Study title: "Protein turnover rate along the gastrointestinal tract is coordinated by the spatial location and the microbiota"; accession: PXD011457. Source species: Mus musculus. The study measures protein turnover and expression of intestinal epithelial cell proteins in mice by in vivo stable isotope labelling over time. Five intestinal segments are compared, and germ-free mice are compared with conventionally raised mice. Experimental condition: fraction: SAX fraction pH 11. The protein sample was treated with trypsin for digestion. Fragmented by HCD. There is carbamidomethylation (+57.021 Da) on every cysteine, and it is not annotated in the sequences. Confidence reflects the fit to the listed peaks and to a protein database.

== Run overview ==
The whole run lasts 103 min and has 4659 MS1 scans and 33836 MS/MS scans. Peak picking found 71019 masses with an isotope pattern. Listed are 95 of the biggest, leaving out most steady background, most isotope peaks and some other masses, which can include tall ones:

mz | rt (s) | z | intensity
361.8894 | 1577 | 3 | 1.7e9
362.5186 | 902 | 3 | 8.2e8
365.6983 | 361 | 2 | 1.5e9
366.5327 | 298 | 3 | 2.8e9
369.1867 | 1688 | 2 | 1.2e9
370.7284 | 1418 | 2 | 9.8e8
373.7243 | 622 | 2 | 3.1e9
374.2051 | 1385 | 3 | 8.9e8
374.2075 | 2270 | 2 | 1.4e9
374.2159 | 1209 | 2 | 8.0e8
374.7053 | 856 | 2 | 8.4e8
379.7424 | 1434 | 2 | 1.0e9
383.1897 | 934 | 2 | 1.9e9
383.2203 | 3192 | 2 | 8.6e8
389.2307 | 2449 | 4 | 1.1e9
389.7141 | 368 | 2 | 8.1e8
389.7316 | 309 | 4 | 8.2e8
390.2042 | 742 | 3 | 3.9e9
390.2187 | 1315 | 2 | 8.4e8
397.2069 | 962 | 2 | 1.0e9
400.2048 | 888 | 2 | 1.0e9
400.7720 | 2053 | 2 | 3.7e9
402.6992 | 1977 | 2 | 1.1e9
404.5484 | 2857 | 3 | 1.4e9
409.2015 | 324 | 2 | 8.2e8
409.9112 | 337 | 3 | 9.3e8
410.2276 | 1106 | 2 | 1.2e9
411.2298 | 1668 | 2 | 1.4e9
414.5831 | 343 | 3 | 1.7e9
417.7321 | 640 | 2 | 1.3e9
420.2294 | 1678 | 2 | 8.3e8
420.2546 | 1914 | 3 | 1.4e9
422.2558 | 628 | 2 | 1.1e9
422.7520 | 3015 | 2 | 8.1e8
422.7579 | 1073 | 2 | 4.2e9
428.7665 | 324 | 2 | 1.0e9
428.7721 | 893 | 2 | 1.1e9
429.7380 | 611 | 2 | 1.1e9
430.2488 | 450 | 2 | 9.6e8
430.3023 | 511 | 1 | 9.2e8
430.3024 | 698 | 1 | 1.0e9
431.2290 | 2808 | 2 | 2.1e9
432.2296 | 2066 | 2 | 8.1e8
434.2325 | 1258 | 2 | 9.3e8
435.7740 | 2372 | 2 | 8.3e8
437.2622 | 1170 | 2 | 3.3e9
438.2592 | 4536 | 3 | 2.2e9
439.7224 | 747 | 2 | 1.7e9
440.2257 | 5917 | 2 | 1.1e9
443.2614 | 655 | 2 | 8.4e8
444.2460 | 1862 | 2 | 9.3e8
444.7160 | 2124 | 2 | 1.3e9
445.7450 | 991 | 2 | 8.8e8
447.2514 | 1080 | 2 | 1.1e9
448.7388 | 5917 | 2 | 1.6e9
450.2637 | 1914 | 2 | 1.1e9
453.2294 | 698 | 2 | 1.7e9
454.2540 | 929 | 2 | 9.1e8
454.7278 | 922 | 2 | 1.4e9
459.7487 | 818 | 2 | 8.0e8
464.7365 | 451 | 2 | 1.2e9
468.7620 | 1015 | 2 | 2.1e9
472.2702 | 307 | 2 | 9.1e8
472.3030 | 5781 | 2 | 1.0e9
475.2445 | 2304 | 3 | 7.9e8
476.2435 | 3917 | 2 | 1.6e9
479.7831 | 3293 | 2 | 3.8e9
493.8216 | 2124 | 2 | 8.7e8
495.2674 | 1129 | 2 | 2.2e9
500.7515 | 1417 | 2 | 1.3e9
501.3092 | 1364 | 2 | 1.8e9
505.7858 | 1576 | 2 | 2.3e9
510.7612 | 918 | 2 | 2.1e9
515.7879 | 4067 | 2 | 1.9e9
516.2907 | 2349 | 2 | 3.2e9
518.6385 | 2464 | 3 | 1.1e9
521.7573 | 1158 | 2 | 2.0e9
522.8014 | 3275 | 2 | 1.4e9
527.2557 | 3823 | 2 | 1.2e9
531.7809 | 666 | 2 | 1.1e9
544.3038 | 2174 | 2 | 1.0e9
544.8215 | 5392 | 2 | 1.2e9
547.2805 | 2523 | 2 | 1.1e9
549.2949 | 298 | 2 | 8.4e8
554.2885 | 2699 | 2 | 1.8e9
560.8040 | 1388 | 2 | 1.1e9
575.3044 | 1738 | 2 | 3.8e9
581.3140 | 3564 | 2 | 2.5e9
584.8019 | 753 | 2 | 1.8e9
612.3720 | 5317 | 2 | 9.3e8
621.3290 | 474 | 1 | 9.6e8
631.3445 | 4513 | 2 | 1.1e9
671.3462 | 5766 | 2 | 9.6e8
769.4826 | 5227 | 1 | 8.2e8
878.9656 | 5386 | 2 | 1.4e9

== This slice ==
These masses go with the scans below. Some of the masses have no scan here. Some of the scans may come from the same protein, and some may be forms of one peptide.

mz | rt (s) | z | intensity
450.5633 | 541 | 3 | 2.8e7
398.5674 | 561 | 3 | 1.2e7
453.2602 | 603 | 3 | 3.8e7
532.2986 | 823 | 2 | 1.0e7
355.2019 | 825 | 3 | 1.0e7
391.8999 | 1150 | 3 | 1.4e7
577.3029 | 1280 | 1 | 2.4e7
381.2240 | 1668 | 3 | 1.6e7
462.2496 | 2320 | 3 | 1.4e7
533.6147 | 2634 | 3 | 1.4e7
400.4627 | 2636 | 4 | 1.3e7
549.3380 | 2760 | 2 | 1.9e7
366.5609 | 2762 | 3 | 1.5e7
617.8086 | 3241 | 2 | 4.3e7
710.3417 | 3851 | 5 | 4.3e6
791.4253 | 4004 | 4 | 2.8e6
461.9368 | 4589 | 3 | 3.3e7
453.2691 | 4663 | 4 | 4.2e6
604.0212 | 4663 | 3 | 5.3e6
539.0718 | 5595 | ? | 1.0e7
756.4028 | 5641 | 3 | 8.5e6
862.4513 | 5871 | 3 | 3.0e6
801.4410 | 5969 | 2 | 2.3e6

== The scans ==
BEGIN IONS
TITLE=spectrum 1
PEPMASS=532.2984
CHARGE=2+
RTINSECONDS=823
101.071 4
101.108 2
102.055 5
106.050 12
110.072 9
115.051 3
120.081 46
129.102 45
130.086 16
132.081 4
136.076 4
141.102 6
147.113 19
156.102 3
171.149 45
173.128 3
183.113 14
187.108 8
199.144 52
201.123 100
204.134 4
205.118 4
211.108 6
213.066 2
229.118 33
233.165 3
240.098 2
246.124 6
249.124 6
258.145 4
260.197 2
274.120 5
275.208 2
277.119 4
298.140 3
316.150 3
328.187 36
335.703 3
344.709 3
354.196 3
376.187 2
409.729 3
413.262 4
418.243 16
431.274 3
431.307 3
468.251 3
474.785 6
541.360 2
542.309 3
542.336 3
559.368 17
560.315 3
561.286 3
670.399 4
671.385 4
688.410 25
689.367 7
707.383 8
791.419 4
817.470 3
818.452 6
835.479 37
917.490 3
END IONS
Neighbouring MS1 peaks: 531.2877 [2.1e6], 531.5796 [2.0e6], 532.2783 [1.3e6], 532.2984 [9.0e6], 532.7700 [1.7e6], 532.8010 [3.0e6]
Proposed sequence: DLFEQRKK [99%]
Peak labels:
201.123,a2
120.081,Imm-F
129.102,y1-H2O
835.479,y6
229.118,b2
688.410,y5
147.113,y1
559.368,y4
418.243,y6²⁺
130.086,y1-NH3
474.785,y7²⁺
211.108,b2-H2O
818.452,y6-NH3
249.124,internal FE-CO
102.055,Imm-E
671.385,y5-NH3
670.399,y5-H2O
413.262,internal QRK
101.071,Imm-Q
277.119,internal FE
409.729,y6-NH3²⁺
917.490,b7
542.309,internal EQRK
542.336,y4-NH3
431.307,y3
344.709,y5²⁺
335.703,y5-H2O²⁺
817.470,y6-H2O
541.360,y4-H2O
101.108,Imm-K
275.208,y2
376.187,b3

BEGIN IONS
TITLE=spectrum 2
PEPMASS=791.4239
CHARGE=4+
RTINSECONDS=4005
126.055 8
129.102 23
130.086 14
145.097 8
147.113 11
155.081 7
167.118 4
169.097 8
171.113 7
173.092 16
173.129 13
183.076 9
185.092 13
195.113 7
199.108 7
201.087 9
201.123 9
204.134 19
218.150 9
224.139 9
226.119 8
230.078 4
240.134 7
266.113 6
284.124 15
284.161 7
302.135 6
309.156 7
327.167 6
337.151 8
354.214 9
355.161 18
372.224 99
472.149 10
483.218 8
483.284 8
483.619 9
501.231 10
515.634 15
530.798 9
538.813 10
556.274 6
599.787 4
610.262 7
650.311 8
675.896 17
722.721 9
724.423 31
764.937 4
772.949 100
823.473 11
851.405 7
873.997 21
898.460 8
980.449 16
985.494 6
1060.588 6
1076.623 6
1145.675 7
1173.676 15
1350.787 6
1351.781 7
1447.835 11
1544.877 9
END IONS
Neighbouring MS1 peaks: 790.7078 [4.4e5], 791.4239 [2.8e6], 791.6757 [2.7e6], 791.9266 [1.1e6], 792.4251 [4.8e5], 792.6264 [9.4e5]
Proposed sequence: EATAQKPTASSGSTVTTPPPLVRGTQNIPAGK [90%]
Peak labels:
772.949,y15²⁺
372.224,y4
724.423,y14²⁺
129.102,y1-H2O
873.997,y17²⁺
204.134,y2
355.161,b4-H2O
675.896,y13²⁺
173.092,a2
284.124,b3-H2O
515.634,y15³⁺
130.086,y1-NH3
173.129,internal TV-CO
1447.835,y14
823.473,y16²⁺
147.113,y1
501.231,b5
201.087,b2
483.619,y14³⁺+i
354.214,y4-H2O
183.076,b2-H2O
201.123,internal TV
1544.877,y15
483.218,b5-H2O
169.097,internal PA
483.284,y14³⁺
898.460,b9
226.119,internal PAG
650.311,b14-H2O²⁺
1351.781,y13+i
171.113,internal PT-CO
199.108,internal PT
195.113,internal PP
1350.787,y13
985.494,b10
302.135,b3
556.274,b12-H2O²⁺
167.118,internal PP-CO
599.787,b13-H2O²⁺

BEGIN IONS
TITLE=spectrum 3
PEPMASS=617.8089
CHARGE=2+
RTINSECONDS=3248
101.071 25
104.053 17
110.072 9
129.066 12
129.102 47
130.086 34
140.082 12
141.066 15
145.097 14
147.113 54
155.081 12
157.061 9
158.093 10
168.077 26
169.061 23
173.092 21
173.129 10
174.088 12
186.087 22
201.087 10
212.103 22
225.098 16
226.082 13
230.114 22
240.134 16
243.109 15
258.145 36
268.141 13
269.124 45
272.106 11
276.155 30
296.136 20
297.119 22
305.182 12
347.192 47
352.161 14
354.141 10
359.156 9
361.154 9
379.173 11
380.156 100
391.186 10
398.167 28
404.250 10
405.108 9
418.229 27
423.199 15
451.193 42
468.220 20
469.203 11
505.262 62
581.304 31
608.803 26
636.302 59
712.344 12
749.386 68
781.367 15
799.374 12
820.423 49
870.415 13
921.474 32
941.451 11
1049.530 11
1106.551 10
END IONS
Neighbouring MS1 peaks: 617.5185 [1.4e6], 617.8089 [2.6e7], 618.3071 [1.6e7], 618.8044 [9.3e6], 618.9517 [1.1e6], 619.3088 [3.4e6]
Proposed sequence: QGGATALMSAAEK [99%]
Peak labels:
749.386,y7
505.262,y5
636.302,y6
147.113,y1
820.423,y8
347.192,y3
129.102,y1-H2O
258.145,y2-H2O
130.086,y1-NH3
921.474,y9
581.304,b7-H2O
276.155,y2
398.167,b5-NH3
418.229,y4
168.077,b2-H2O
608.803,precursor-H2O²⁺
101.071,a1
169.061,b2-NH3
230.114,internal GAT
186.087,b2
212.103,internal GAT-H2O
297.119,b4-NH3
173.092,internal AT
468.220,b6-H2O
296.136,b4-H2O
104.053,Imm-M
225.098,b3-H2O
243.109,b3
145.097,internal AT-CO
226.082,b3-NH3
870.415,b10-H2O
129.066,internal GA
799.374,b9-H2O
155.081,internal AT-H2O
712.344,b8-H2O
469.203,b6-NH3
941.451,b11-H2O
1049.530,y11
158.093,a2
201.087,internal AE
1106.551,y12
359.156,internal SAAE
361.154,internal MSAA

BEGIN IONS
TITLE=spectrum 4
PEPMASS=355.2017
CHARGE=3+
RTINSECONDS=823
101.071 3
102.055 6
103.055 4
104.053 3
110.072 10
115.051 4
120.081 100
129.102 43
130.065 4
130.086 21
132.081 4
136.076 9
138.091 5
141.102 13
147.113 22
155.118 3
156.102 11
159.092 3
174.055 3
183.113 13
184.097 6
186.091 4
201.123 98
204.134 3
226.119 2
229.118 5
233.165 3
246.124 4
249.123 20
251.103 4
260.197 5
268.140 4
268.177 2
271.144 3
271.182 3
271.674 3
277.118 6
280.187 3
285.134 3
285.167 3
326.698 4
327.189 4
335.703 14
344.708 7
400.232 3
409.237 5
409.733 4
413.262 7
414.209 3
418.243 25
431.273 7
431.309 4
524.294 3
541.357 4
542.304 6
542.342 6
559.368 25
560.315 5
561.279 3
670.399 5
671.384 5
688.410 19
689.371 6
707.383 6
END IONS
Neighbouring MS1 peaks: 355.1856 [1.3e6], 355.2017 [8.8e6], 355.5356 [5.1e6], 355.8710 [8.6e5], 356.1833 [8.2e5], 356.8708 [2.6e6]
Same neutral mass as scan 1, at another charge and at about the same time. The peaks in common include scan 1's b2, y1, y3, y4, y5, y5²⁺ and y6²⁺.
Proposed sequence: DLFEQRKK [99%]
Peak labels:
120.081,Imm-F
201.123,a2
129.102,y1-H2O
559.368,y4
418.243,y6²⁺
147.113,y1
130.086,y1-NH3
249.123,internal FE-CO
688.410,y5
335.703,y5-H2O²⁺
344.708,y5²⁺
413.262,internal QRK
542.304,internal EQRK
542.342,y4-NH3
277.118,internal FE
102.055,Imm-E
670.399,y5-H2O
671.384,y5-NH3
409.237,y6-H2O²⁺
229.118,b2
541.357,y4-H2O
409.733,y6-NH3²⁺
431.309,y3
280.187,y4²⁺
101.071,Imm-Q
285.167,internal QR
414.209,internal EQR
271.674,y4-NH3²⁺
561.279,internal FEQR

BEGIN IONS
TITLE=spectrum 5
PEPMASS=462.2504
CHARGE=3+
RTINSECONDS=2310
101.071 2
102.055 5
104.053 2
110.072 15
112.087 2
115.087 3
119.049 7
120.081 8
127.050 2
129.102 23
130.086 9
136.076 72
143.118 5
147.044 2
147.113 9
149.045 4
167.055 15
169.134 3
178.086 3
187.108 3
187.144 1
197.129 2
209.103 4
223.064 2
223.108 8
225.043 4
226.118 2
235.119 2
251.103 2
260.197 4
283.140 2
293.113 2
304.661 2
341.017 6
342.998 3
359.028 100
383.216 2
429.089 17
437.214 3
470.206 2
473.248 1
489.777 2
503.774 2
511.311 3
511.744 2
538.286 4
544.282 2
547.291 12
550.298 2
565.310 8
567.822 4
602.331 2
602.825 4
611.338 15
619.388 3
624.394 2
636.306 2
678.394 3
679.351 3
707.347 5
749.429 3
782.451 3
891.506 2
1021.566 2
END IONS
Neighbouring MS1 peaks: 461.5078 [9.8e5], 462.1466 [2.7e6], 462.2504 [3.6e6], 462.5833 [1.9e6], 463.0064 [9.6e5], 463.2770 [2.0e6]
Proposed sequence: YSSRAAALFRDK [99%]
Peak labels:
136.076,Imm-Y
129.102,y1-H2O
611.338,y11²⁺
147.113,y1
130.086,y1-NH3
565.310,y4
120.081,Imm-F
223.108,a2
707.347,b7
602.825,y11-NH3²⁺
567.822,y10²⁺
678.394,y5
749.429,y6
679.351,a7
251.103,b2
602.331,y11-H2O²⁺
112.087,Imm-R-NH3
891.506,y8
283.140,b5²⁺
636.306,b6

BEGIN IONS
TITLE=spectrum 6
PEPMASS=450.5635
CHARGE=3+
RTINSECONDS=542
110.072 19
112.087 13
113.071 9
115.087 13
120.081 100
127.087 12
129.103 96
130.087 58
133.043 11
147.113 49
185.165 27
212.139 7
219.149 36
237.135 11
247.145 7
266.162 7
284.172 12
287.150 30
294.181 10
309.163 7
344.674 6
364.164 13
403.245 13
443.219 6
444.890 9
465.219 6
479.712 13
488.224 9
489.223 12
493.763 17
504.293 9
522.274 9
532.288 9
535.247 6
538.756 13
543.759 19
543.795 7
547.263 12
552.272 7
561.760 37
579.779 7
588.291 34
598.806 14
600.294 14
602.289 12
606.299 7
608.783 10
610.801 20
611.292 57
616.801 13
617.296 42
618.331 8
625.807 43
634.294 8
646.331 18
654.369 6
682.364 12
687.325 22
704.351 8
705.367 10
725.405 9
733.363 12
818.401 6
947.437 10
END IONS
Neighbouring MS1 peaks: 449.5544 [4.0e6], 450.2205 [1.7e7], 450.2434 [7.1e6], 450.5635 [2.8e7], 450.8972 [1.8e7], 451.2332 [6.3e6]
Proposed sequence: VFRENSPRGCK [99%]
Peak labels:
120.081,Imm-F
129.103,y1-H2O
130.087,y1-NH3
147.113,y1
625.807,y10²⁺
617.296,y10-NH3²⁺
219.149,a2
687.325,y6-NH3
543.759,y9-NH3²⁺
646.331,b5
493.763,b8²⁺
600.294,y5-NH3
616.801,y10-H2O²⁺
112.087,Imm-R-NH3
364.164,y3
403.245,b3
602.289,b10²⁺
733.363,b6
547.263,internal FREN
133.043,Imm-C(cam)
947.437,y8
705.367,a6
444.890,precursor-NH3³⁺
522.274,b9²⁺
532.288,b4
504.293,a4
704.351,y6
247.145,b2
552.272,y9²⁺
309.163,y5²⁺
465.219,y8-H2O²⁺
818.401,y7

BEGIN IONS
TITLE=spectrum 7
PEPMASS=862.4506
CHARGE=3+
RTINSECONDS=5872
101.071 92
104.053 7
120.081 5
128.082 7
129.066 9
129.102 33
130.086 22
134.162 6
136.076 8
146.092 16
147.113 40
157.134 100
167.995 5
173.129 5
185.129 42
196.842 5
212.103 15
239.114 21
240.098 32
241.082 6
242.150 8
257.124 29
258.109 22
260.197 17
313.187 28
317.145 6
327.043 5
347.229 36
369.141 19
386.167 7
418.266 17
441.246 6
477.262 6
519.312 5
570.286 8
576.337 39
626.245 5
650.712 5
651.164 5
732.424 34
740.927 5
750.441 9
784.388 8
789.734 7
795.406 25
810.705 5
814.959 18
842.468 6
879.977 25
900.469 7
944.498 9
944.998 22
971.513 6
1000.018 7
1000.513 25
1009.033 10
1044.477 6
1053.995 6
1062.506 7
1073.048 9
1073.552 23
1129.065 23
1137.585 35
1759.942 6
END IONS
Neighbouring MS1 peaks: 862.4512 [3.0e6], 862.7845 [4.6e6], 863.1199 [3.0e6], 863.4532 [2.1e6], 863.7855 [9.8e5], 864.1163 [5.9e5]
Proposed sequence: ALQQEQEMEQRLLQQGVGTASIK [99%]
Peak labels:
157.134,a2
101.071,Imm-Q
185.129,b2
147.113,y1
576.337,y6
347.229,y3
732.424,y8
129.102,y1-H2O
240.098,internal QE-H2O
257.124,internal QQ
313.187,b3
879.977,y16²⁺
258.109,internal QE
130.086,y1-NH3
260.197,y2
418.266,y4
944.498,y17²⁺
1073.048,y19²⁺
242.150,internal LQ
570.286,b5
386.167,internal QQE
104.053,Imm-M
1000.018,y18-NH3²⁺
971.513,y10-NH3
441.246,b4
317.145,internal GTAS
842.468,y9-H2O
519.312,y5
740.927,y14-H2O²⁺

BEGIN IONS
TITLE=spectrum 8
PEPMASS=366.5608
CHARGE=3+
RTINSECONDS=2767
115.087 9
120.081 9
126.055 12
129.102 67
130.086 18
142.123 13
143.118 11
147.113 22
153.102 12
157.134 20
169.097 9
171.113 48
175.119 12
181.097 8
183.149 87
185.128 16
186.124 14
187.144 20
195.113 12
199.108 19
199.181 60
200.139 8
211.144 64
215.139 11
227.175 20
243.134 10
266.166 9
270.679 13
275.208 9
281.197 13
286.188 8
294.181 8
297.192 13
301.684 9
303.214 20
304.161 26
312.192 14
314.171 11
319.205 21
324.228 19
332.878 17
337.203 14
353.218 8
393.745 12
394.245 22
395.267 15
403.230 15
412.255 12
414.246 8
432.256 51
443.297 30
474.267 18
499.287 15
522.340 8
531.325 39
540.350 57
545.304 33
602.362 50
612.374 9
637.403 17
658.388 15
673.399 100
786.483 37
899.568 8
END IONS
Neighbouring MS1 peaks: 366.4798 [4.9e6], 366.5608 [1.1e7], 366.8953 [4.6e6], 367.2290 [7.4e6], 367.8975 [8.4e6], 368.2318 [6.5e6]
Proposed sequence: TPLIAAVERK [99%]
Peak labels:
673.399,y6
129.102,y1-H2O
432.256,y3
602.362,y5
171.113,a2
531.325,y4
786.483,y7
147.113,y1
303.214,y2
324.228,internal PLI
199.108,b2
130.086,y1-NH3
332.878,y9³⁺
395.267,internal PLIA
337.203,y6²⁺
312.192,b3
393.745,y7²⁺
301.684,y5²⁺
266.166,y4²⁺
181.097,b2-H2O
899.568,y8
286.188,y2-NH3
414.246,y3-H2O
294.181,b3-H2O
Likely also present: GKLEAIITPPPAKK, charge 4, m/z 366.48; its peaks: b2 186.124, y2 275.208, y4 443.297, b5 499.287, y5 540.350, b6 612.374, y6 637.403

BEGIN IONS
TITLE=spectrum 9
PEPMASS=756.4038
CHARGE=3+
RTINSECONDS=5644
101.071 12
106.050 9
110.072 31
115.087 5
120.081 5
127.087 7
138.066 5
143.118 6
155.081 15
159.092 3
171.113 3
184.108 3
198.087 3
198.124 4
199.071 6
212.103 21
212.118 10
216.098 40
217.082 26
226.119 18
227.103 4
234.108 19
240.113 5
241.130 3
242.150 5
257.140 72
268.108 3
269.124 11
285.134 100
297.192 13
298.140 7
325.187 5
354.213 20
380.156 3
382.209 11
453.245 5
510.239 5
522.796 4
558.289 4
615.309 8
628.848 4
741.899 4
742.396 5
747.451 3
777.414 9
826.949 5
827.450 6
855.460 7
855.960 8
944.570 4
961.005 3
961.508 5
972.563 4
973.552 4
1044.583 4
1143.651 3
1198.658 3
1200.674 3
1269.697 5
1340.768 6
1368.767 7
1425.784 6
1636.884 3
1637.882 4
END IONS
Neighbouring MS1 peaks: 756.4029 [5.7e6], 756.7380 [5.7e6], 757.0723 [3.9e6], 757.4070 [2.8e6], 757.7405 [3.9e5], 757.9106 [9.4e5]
Proposed sequence: HFPQPPPRLSVPEAVGPGGIQS [90%]
Peak labels:
285.134,b2
257.140,a2
216.098,y2-H2O
110.072,Imm-H
217.082,y2-NH3
212.103,internal GPG
234.108,y2
226.119,internal PQ
155.081,internal GP
101.071,Imm-Q
269.124,internal GPGG
777.414,b14²⁺
106.050,y1
615.309,y7
855.960,b16²⁺+i
298.140,internal PEA
127.087,internal GP-CO
855.460,b16²⁺
143.118,internal AV-CO
827.450,b15²⁺+i
325.187,internal AVGP
961.508,b19²⁺+i
826.949,b15²⁺
242.150,internal IQ
742.396,b13²⁺+i
120.081,Imm-F
453.245,internal PGGIQ
558.289,y6
628.848,b11²⁺
198.124,internal PQ-CO
227.103,internal PE
741.899,b13²⁺
961.005,b19²⁺
171.113,internal AV

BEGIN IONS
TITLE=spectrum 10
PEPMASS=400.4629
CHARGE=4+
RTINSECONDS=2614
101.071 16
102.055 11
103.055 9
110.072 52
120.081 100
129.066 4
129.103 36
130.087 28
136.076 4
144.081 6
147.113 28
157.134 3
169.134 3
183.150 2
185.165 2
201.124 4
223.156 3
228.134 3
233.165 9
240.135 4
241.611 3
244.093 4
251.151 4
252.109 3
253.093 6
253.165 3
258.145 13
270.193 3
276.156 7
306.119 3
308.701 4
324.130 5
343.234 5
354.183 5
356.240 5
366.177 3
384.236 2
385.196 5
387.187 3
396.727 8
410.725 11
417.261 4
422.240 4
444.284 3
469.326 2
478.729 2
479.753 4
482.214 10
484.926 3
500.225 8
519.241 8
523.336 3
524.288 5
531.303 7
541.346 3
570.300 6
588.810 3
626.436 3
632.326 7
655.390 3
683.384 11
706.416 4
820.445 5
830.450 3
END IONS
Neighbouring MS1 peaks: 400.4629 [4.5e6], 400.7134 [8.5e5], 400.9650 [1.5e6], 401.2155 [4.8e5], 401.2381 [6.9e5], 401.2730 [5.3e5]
Proposed sequence: FIRNIGEHINEEK [99%]
Peak labels:
120.081,Imm-F
110.072,Imm-H
129.103,y1-H2O
130.087,y1-NH3
147.113,y1
258.145,y2-H2O
102.055,Imm-E
233.165,a2
519.241,y4
276.156,y2
632.326,y5
531.303,b4
324.130,internal GEH
385.196,y6²⁺
417.261,b3
244.093,internal NE
251.151,internal HI
830.450,b7
228.134,internal NI
306.119,internal GEH-H2O
387.187,y3-H2O
223.156,internal HI-CO
270.193,internal IR
384.236,internal IRN

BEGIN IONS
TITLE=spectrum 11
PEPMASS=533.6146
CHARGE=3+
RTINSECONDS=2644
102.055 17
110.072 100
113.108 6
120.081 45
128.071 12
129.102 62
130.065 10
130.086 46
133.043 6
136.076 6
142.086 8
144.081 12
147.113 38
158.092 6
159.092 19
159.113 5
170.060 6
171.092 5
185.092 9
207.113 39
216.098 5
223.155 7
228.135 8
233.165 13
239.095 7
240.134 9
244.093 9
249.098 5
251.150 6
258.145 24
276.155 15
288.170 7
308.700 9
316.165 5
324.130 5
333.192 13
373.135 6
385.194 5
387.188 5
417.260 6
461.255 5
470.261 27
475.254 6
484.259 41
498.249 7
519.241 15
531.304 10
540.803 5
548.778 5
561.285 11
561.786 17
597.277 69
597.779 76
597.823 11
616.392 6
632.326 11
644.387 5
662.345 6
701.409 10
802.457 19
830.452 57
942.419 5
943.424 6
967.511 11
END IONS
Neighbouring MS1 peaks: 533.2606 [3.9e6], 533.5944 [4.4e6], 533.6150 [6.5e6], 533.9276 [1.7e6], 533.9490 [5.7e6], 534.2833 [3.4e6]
Same neutral mass as scan 10, at another charge and at about the same time. Recurring here: that scan's b3, b4, b7, y1, y2, y4, y5 and y6²⁺.
Proposed sequence: FIRNIGEHINEEK [99%]
Peak labels:
110.072,Imm-H
129.102,y1-H2O
830.452,b7
130.086,y1-NH3
120.081,Imm-F
484.259,b8²⁺
147.113,y1
258.145,y2-H2O
802.457,a7
102.055,Imm-E
276.155,y2
519.241,y4
233.165,a2
632.326,y5
967.511,b8
597.823,b10²⁺
701.409,b6
531.304,b4
244.093,internal NE
228.135,internal NI
223.155,internal HI-CO
417.260,b3
475.254,b8-H2O²⁺
616.392,a5
662.345,b11²⁺
251.150,internal HI
373.135,internal NEE
385.194,y6²⁺
387.188,y3-H2O
540.803,b9²⁺
644.387,b5
216.098,internal NE-CO
324.130,internal GEH

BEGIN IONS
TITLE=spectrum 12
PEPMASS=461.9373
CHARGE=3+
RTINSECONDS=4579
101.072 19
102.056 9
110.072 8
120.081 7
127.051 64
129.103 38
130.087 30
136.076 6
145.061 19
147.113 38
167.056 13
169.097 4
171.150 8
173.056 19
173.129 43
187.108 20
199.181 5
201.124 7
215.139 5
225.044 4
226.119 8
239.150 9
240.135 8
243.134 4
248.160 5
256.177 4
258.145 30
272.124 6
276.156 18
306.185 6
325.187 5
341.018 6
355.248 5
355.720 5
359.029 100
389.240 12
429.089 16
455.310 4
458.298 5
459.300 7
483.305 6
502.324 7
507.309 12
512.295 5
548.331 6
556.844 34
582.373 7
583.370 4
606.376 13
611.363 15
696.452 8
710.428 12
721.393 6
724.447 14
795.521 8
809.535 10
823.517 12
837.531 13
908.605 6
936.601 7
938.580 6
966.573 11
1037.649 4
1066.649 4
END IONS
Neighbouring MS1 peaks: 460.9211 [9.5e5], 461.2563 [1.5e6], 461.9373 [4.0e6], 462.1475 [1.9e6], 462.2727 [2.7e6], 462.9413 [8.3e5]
Proposed sequence: GDVVRVQQLLEK [99%]
Peak labels:
147.113,y1
129.103,y1-H2O
556.844,y9²⁺
258.145,y2-H2O
130.087,y1-NH3
101.072,Imm-Q
173.056,b2
145.061,a2
276.156,y2
606.376,y10²⁺
507.309,y8²⁺
389.240,y3
102.056,Imm-E
502.324,y4
272.124,b3
548.331,y9-NH3²⁺
483.305,internal VRVQ
512.295,internal RVQQ
355.248,internal VVR

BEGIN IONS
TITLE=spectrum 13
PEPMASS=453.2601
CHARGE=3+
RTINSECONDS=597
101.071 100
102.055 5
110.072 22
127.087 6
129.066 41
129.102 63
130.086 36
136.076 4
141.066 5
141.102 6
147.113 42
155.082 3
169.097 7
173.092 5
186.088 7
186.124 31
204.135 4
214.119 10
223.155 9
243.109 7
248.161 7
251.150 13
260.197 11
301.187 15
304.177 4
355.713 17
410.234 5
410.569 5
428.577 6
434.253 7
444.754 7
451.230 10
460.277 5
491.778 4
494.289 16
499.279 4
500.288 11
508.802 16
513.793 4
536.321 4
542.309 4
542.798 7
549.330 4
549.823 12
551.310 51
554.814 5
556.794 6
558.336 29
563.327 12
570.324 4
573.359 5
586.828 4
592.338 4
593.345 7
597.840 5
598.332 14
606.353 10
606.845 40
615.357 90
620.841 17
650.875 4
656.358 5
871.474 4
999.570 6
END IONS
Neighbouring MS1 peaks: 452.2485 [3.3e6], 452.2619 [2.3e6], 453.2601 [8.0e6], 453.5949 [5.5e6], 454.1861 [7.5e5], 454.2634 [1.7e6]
Proposed sequence: GANVNLRRQTTK [99%]
Peak labels:
101.071,a2
615.357,y10²⁺
129.102,y1-H2O
147.113,y1
129.066,b2
606.845,y10-NH3²⁺
130.086,y1-NH3
186.124,internal NV-CO
558.336,y9²⁺
508.802,y8²⁺
549.823,y9-NH3²⁺
500.288,y8-NH3²⁺
214.119,internal NV
606.353,y10-H2O²⁺
248.161,y2
186.088,internal AN
434.253,y11³⁺
243.109,b3
999.570,y8-NH3
549.330,y9-H2O²⁺
650.875,y11²⁺

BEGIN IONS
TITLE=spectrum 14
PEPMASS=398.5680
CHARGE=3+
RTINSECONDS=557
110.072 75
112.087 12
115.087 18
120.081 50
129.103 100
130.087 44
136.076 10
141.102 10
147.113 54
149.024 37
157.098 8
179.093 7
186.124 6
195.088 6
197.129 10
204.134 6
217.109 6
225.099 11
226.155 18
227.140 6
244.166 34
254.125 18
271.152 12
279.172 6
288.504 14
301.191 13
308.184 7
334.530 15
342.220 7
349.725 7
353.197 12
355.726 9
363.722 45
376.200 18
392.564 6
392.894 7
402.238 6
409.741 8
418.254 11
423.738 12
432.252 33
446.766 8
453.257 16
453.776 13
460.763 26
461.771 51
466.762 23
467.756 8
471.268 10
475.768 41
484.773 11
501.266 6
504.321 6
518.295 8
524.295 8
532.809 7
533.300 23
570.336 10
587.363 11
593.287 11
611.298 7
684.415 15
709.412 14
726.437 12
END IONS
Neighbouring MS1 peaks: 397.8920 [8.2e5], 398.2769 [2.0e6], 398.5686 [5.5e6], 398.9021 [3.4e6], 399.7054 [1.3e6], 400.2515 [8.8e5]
Proposed sequence: NRLSVRHSPK [99%]
Peak labels:
129.103,y1-H2O
110.072,Imm-H
147.113,y1
363.722,b6²⁺
130.087,y1-NH3
475.768,b8²⁺
244.166,y2
432.252,b7²⁺
466.762,b8-H2O²⁺
226.155,y2-H2O
254.125,b2-NH3
453.257,b4-H2O
709.412,b6-NH3
726.437,b6
271.152,b2
423.738,b7-NH3²⁺
112.087,Imm-R-NH3
225.099,internal HS
570.336,b5
471.268,b4
157.098,y3-H2O²⁺
524.295,b9²⁺
392.894,precursor-NH3³⁺
392.564,precursor-H2O³⁺
227.140,y2-NH3

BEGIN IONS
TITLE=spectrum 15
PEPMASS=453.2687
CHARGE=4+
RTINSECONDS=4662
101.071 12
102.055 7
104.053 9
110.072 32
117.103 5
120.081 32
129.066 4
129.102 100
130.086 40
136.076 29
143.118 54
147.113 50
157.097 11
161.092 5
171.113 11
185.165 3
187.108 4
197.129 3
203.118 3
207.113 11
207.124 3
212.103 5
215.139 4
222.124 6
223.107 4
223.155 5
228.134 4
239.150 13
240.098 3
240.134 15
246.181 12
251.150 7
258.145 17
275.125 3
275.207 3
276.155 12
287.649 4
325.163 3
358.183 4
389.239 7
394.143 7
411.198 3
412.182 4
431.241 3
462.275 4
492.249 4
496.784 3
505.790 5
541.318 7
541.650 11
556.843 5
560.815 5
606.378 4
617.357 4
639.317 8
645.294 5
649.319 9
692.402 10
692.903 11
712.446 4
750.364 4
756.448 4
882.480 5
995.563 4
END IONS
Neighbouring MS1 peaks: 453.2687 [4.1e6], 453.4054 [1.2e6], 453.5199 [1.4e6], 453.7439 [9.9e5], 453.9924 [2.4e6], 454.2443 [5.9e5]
Compared with scan 12, the neutral mass is about 426.26 Da heavier. The peaks in common include that scan's y1, y2, y3, y9²⁺ and y10²⁺.
Proposed sequence: AVQKGDVVRVQQLLEK [99%]
Peak labels:
129.102,y1-H2O
143.118,a2
147.113,y1
130.086,y1-NH3
258.145,y2-H2O
101.071,Imm-Q
276.155,y2
692.903,y12²⁺+i
171.113,b2
692.402,y12²⁺
102.055,Imm-E
389.239,y3
556.843,y9²⁺
606.378,y10²⁺
756.448,y13²⁺

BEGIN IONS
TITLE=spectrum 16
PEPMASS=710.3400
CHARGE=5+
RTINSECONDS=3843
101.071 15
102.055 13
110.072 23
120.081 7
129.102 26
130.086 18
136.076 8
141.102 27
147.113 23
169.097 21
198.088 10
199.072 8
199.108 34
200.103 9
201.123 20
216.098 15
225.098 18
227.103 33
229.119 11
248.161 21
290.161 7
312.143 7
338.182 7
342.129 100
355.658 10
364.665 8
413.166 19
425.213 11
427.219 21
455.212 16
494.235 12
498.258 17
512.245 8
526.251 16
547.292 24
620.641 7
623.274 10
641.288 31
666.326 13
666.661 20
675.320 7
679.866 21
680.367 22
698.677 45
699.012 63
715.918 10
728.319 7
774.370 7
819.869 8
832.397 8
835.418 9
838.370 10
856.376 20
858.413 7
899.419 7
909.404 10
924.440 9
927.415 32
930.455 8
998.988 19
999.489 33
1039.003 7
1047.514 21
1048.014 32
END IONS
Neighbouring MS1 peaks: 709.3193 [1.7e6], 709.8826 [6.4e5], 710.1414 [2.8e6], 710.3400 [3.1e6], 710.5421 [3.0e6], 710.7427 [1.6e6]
Proposed sequence: HSLSSESQAPEDIAPPGSSPHANRGYQPTPAMTK selected as M+2 [75%] or HSLSSESQAPEDIAPPGSSPHAN(deam)RGYQPTPAMTK selected as M+1 [10%]
Peak labels, assuming the first:
342.129,internal PED
699.012,y20³⁺+i
698.677,y20³⁺
999.489,y19²⁺+i
927.415,b9
1048.014,y20²⁺+i
641.288,b6
129.102,y1-H2O
547.292,y5
147.113,y1
110.072,Imm-H
248.161,y2
1047.514,y20²⁺
666.661,y19³⁺+i
856.376,b8
413.166,internal APED
998.988,y19²⁺
225.098,b2
130.086,y1-NH3
526.251,internal PEDIA
455.212,internal PEDI
101.071,Imm-Q
666.326,y19³⁺
102.055,Imm-E
494.235,b5-H2O
425.213,b4
355.658,b7-H2O²⁺
838.370,b8-H2O
909.404,b9-H2O
623.274,b6-H2O
364.665,b7²⁺
136.076,Imm-Y
512.245,b5
312.143,b6-H2O²⁺
728.319,b7
1039.003,y20-NH3²⁺
338.182,b3
899.419,a9

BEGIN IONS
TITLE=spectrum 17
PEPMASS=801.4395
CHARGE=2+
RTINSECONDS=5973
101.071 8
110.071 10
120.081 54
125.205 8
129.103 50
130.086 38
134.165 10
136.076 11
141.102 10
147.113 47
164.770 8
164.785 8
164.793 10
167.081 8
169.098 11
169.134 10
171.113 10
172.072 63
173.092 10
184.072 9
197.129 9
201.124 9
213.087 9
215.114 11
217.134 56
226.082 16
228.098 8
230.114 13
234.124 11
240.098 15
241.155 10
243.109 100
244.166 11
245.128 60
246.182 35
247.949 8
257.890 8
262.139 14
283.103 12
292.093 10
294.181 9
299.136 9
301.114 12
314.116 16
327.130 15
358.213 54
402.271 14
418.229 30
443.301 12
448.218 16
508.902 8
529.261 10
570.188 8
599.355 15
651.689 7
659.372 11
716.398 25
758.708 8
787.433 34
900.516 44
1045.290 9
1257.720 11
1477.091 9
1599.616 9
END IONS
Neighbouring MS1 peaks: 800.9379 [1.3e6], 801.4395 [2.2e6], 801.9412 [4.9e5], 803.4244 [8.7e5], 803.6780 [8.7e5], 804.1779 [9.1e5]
Proposed sequence: NGATPFIIAGIQGDVK selected as M+1 [99%]
Peak labels:
243.109,b3
172.072,b2
245.128,internal PF
217.134,internal PF-CO
120.081,Imm-F
358.213,internal PFI
129.103,y1-H2O
147.113,y1
900.516,y9
130.086,y1-NH3
246.182,y2
787.433,y8
418.229,y4
716.398,y7
226.082,b3-NH3
327.130,b4-NH3
599.355,internal PFIIAG
230.114,internal GAT
301.114,internal QGD
215.114,a3
1257.720,y12
659.372,y6
171.113,internal GI
173.092,internal AT
529.261,y5-NH3
101.071,Imm-Q

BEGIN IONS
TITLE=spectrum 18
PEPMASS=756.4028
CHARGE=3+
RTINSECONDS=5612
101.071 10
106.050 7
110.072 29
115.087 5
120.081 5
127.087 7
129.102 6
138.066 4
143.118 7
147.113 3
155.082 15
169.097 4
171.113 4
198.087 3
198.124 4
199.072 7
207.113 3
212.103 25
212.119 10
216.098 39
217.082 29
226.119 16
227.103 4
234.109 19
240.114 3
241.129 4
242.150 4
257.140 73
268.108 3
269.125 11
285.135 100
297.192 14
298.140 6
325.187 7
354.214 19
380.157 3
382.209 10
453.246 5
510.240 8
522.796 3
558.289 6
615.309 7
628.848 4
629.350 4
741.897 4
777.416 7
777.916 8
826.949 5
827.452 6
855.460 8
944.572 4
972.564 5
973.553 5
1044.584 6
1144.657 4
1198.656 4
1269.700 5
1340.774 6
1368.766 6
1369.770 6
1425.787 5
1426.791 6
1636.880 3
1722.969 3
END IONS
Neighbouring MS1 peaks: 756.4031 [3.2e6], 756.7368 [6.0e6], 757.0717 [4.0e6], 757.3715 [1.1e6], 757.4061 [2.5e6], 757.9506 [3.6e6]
The same precursor as scan 9. Recurring here: that scan's b13²⁺, b14²⁺, b15²⁺, b16²⁺, y1, y2, y6 and y7.
Proposed sequence: HFPQPPPRLSVPEAVGPGGIQS [90%]
Peak labels:
285.135,b2
257.140,a2
216.098,y2-H2O
217.082,y2-NH3
110.072,Imm-H
212.103,internal GPG
234.109,y2
226.119,internal PQ
155.082,internal GP
269.125,internal GPGG
101.071,Imm-Q
855.460,b16²⁺
777.916,b14²⁺+i
106.050,y1
777.416,b14²⁺
143.118,internal AV-CO
615.309,y7
127.087,internal GP-CO
325.187,internal AVGP
298.140,internal PEA
827.452,b15²⁺+i
558.289,y6
120.081,Imm-F
453.246,internal PGGIQ
826.949,b15²⁺
227.103,internal PE
242.150,internal IQ
198.124,internal PQ-CO
171.113,internal AV
741.897,b13²⁺
629.350,b11²⁺+i
628.848,b11²⁺

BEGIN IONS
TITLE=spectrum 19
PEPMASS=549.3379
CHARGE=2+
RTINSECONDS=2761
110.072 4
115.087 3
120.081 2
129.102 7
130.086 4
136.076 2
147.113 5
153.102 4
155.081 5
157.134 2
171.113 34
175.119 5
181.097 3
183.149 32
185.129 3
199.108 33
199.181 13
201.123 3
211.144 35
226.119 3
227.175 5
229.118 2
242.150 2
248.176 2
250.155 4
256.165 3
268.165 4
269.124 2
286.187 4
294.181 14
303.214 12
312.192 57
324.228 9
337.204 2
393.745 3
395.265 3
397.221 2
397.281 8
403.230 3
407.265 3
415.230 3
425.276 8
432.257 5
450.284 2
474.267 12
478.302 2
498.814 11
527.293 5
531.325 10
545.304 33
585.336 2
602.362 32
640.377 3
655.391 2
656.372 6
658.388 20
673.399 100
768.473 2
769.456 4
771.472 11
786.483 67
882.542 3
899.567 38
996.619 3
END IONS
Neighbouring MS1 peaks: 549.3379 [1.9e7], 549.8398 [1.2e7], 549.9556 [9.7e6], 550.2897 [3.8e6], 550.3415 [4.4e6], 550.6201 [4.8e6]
Same neutral mass as scan 8, at another charge and at about the same time. Shared peaks include scan 8's y3, y4, y5, y6, y6²⁺, y7, y7²⁺ and y8.
Proposed sequence: TPLIAAVERK [99%]
Peak labels:
673.399,y6
786.483,y7
312.192,b3
899.567,y8
211.144,internal PL
171.113,a2
199.108,b2
602.362,y5
183.149,internal PL-CO
294.181,b3-H2O
199.181,internal LI-CO
303.214,y2
498.814,y9²⁺
531.325,y4
324.228,internal PLI
425.276,b4
397.281,a4
129.102,y1-H2O
656.372,y6-NH3
432.257,y3
147.113,y1
227.175,internal LI
286.187,y2-NH3
769.456,y7-NH3
130.086,y1-NH3
201.123,internal VE-CO
395.265,internal PLIA
996.619,y9
393.745,y7²⁺
415.230,y3-NH3
181.097,b2-H2O
256.165,internal IAA
185.129,internal IA
882.542,y8-NH3
407.265,b4-H2O
585.336,y5-NH3
157.134,internal IA-CO
478.302,b5-H2O
242.150,internal AAV
229.118,internal VE
655.391,y6-H2O
337.204,y6²⁺
768.473,y7-H2O
450.284,y8²⁺

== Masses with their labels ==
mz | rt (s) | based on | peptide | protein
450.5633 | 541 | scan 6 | VFRENSPRGCK | Rnasel
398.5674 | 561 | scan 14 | NRLSVRHSPK | Eps8l2
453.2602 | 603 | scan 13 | GANVNLRRQTTK | Rnasel
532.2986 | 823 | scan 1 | DLFEQRKK | Eps8l2
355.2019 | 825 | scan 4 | DLFEQRKK | Eps8l2
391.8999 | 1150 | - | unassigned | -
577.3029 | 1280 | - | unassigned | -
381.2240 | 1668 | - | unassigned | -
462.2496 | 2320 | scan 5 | YSSRAAALFRDK | Arfgap1
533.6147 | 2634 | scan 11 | FIRNIGEHINEEK | Rnasel
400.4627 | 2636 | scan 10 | FIRNIGEHINEEK | Rnasel
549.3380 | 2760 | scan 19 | TPLIAAVERK | Rnasel
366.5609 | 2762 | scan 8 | TPLIAAVERK | Rnasel
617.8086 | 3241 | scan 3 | QGGATALMSAAEK | Rnasel
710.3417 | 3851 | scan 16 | HSLSSESQAPEDIAPPGSSPHANRGYQPTPAMTK selected as M+2 (uncertain) | Eps8l2
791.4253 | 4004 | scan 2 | EATAQKPTASSGSTVTTPPPLVRGTQNIPAGK | Gatad2a
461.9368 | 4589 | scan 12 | GDVVRVQQLLEK | Rnasel
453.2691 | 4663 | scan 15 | AVQKGDVVRVQQLLEK | Rnasel
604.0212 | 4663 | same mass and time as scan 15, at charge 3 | AVQKGDVVRVQQLLEK | Rnasel
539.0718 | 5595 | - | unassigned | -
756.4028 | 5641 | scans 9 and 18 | HFPQPPPRLSVPEAVGPGGIQS | Rnasel
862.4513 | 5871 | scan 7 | ALQQEQEMEQRLLQQGVGTASIK | Gatad2a
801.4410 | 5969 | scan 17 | NGATPFIIAGIQGDVK selected as M+1 | Rnasel

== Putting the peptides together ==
- Scans 1, 4, 14 and 16: 3 peptides of Epidermal growth factor receptor kinase substrate 8-like protein 2 (Eps8l2, Q99K30). These scans cover residues 31-38 and 455-498 of its 729 residues.
- Scans 2 and 7: 2 peptides of Transcriptional repressor p66 alpha (Gatad2a, Q8CHY6). These scans cover residues 169-200 and 463-485 of its 629 residues.
- Scans 3, 6, 8, 9, 10, 11, 12, 13, 15, 17, 18 and 19: 9 peptides of 2-5A-dependent ribonuclease (Rnasel, Q05921). These scans cover residues 32-47, 91-106, 148-159, 166-178, 241-250, 392-402, 664-676 and 714-735 of its 735 residues.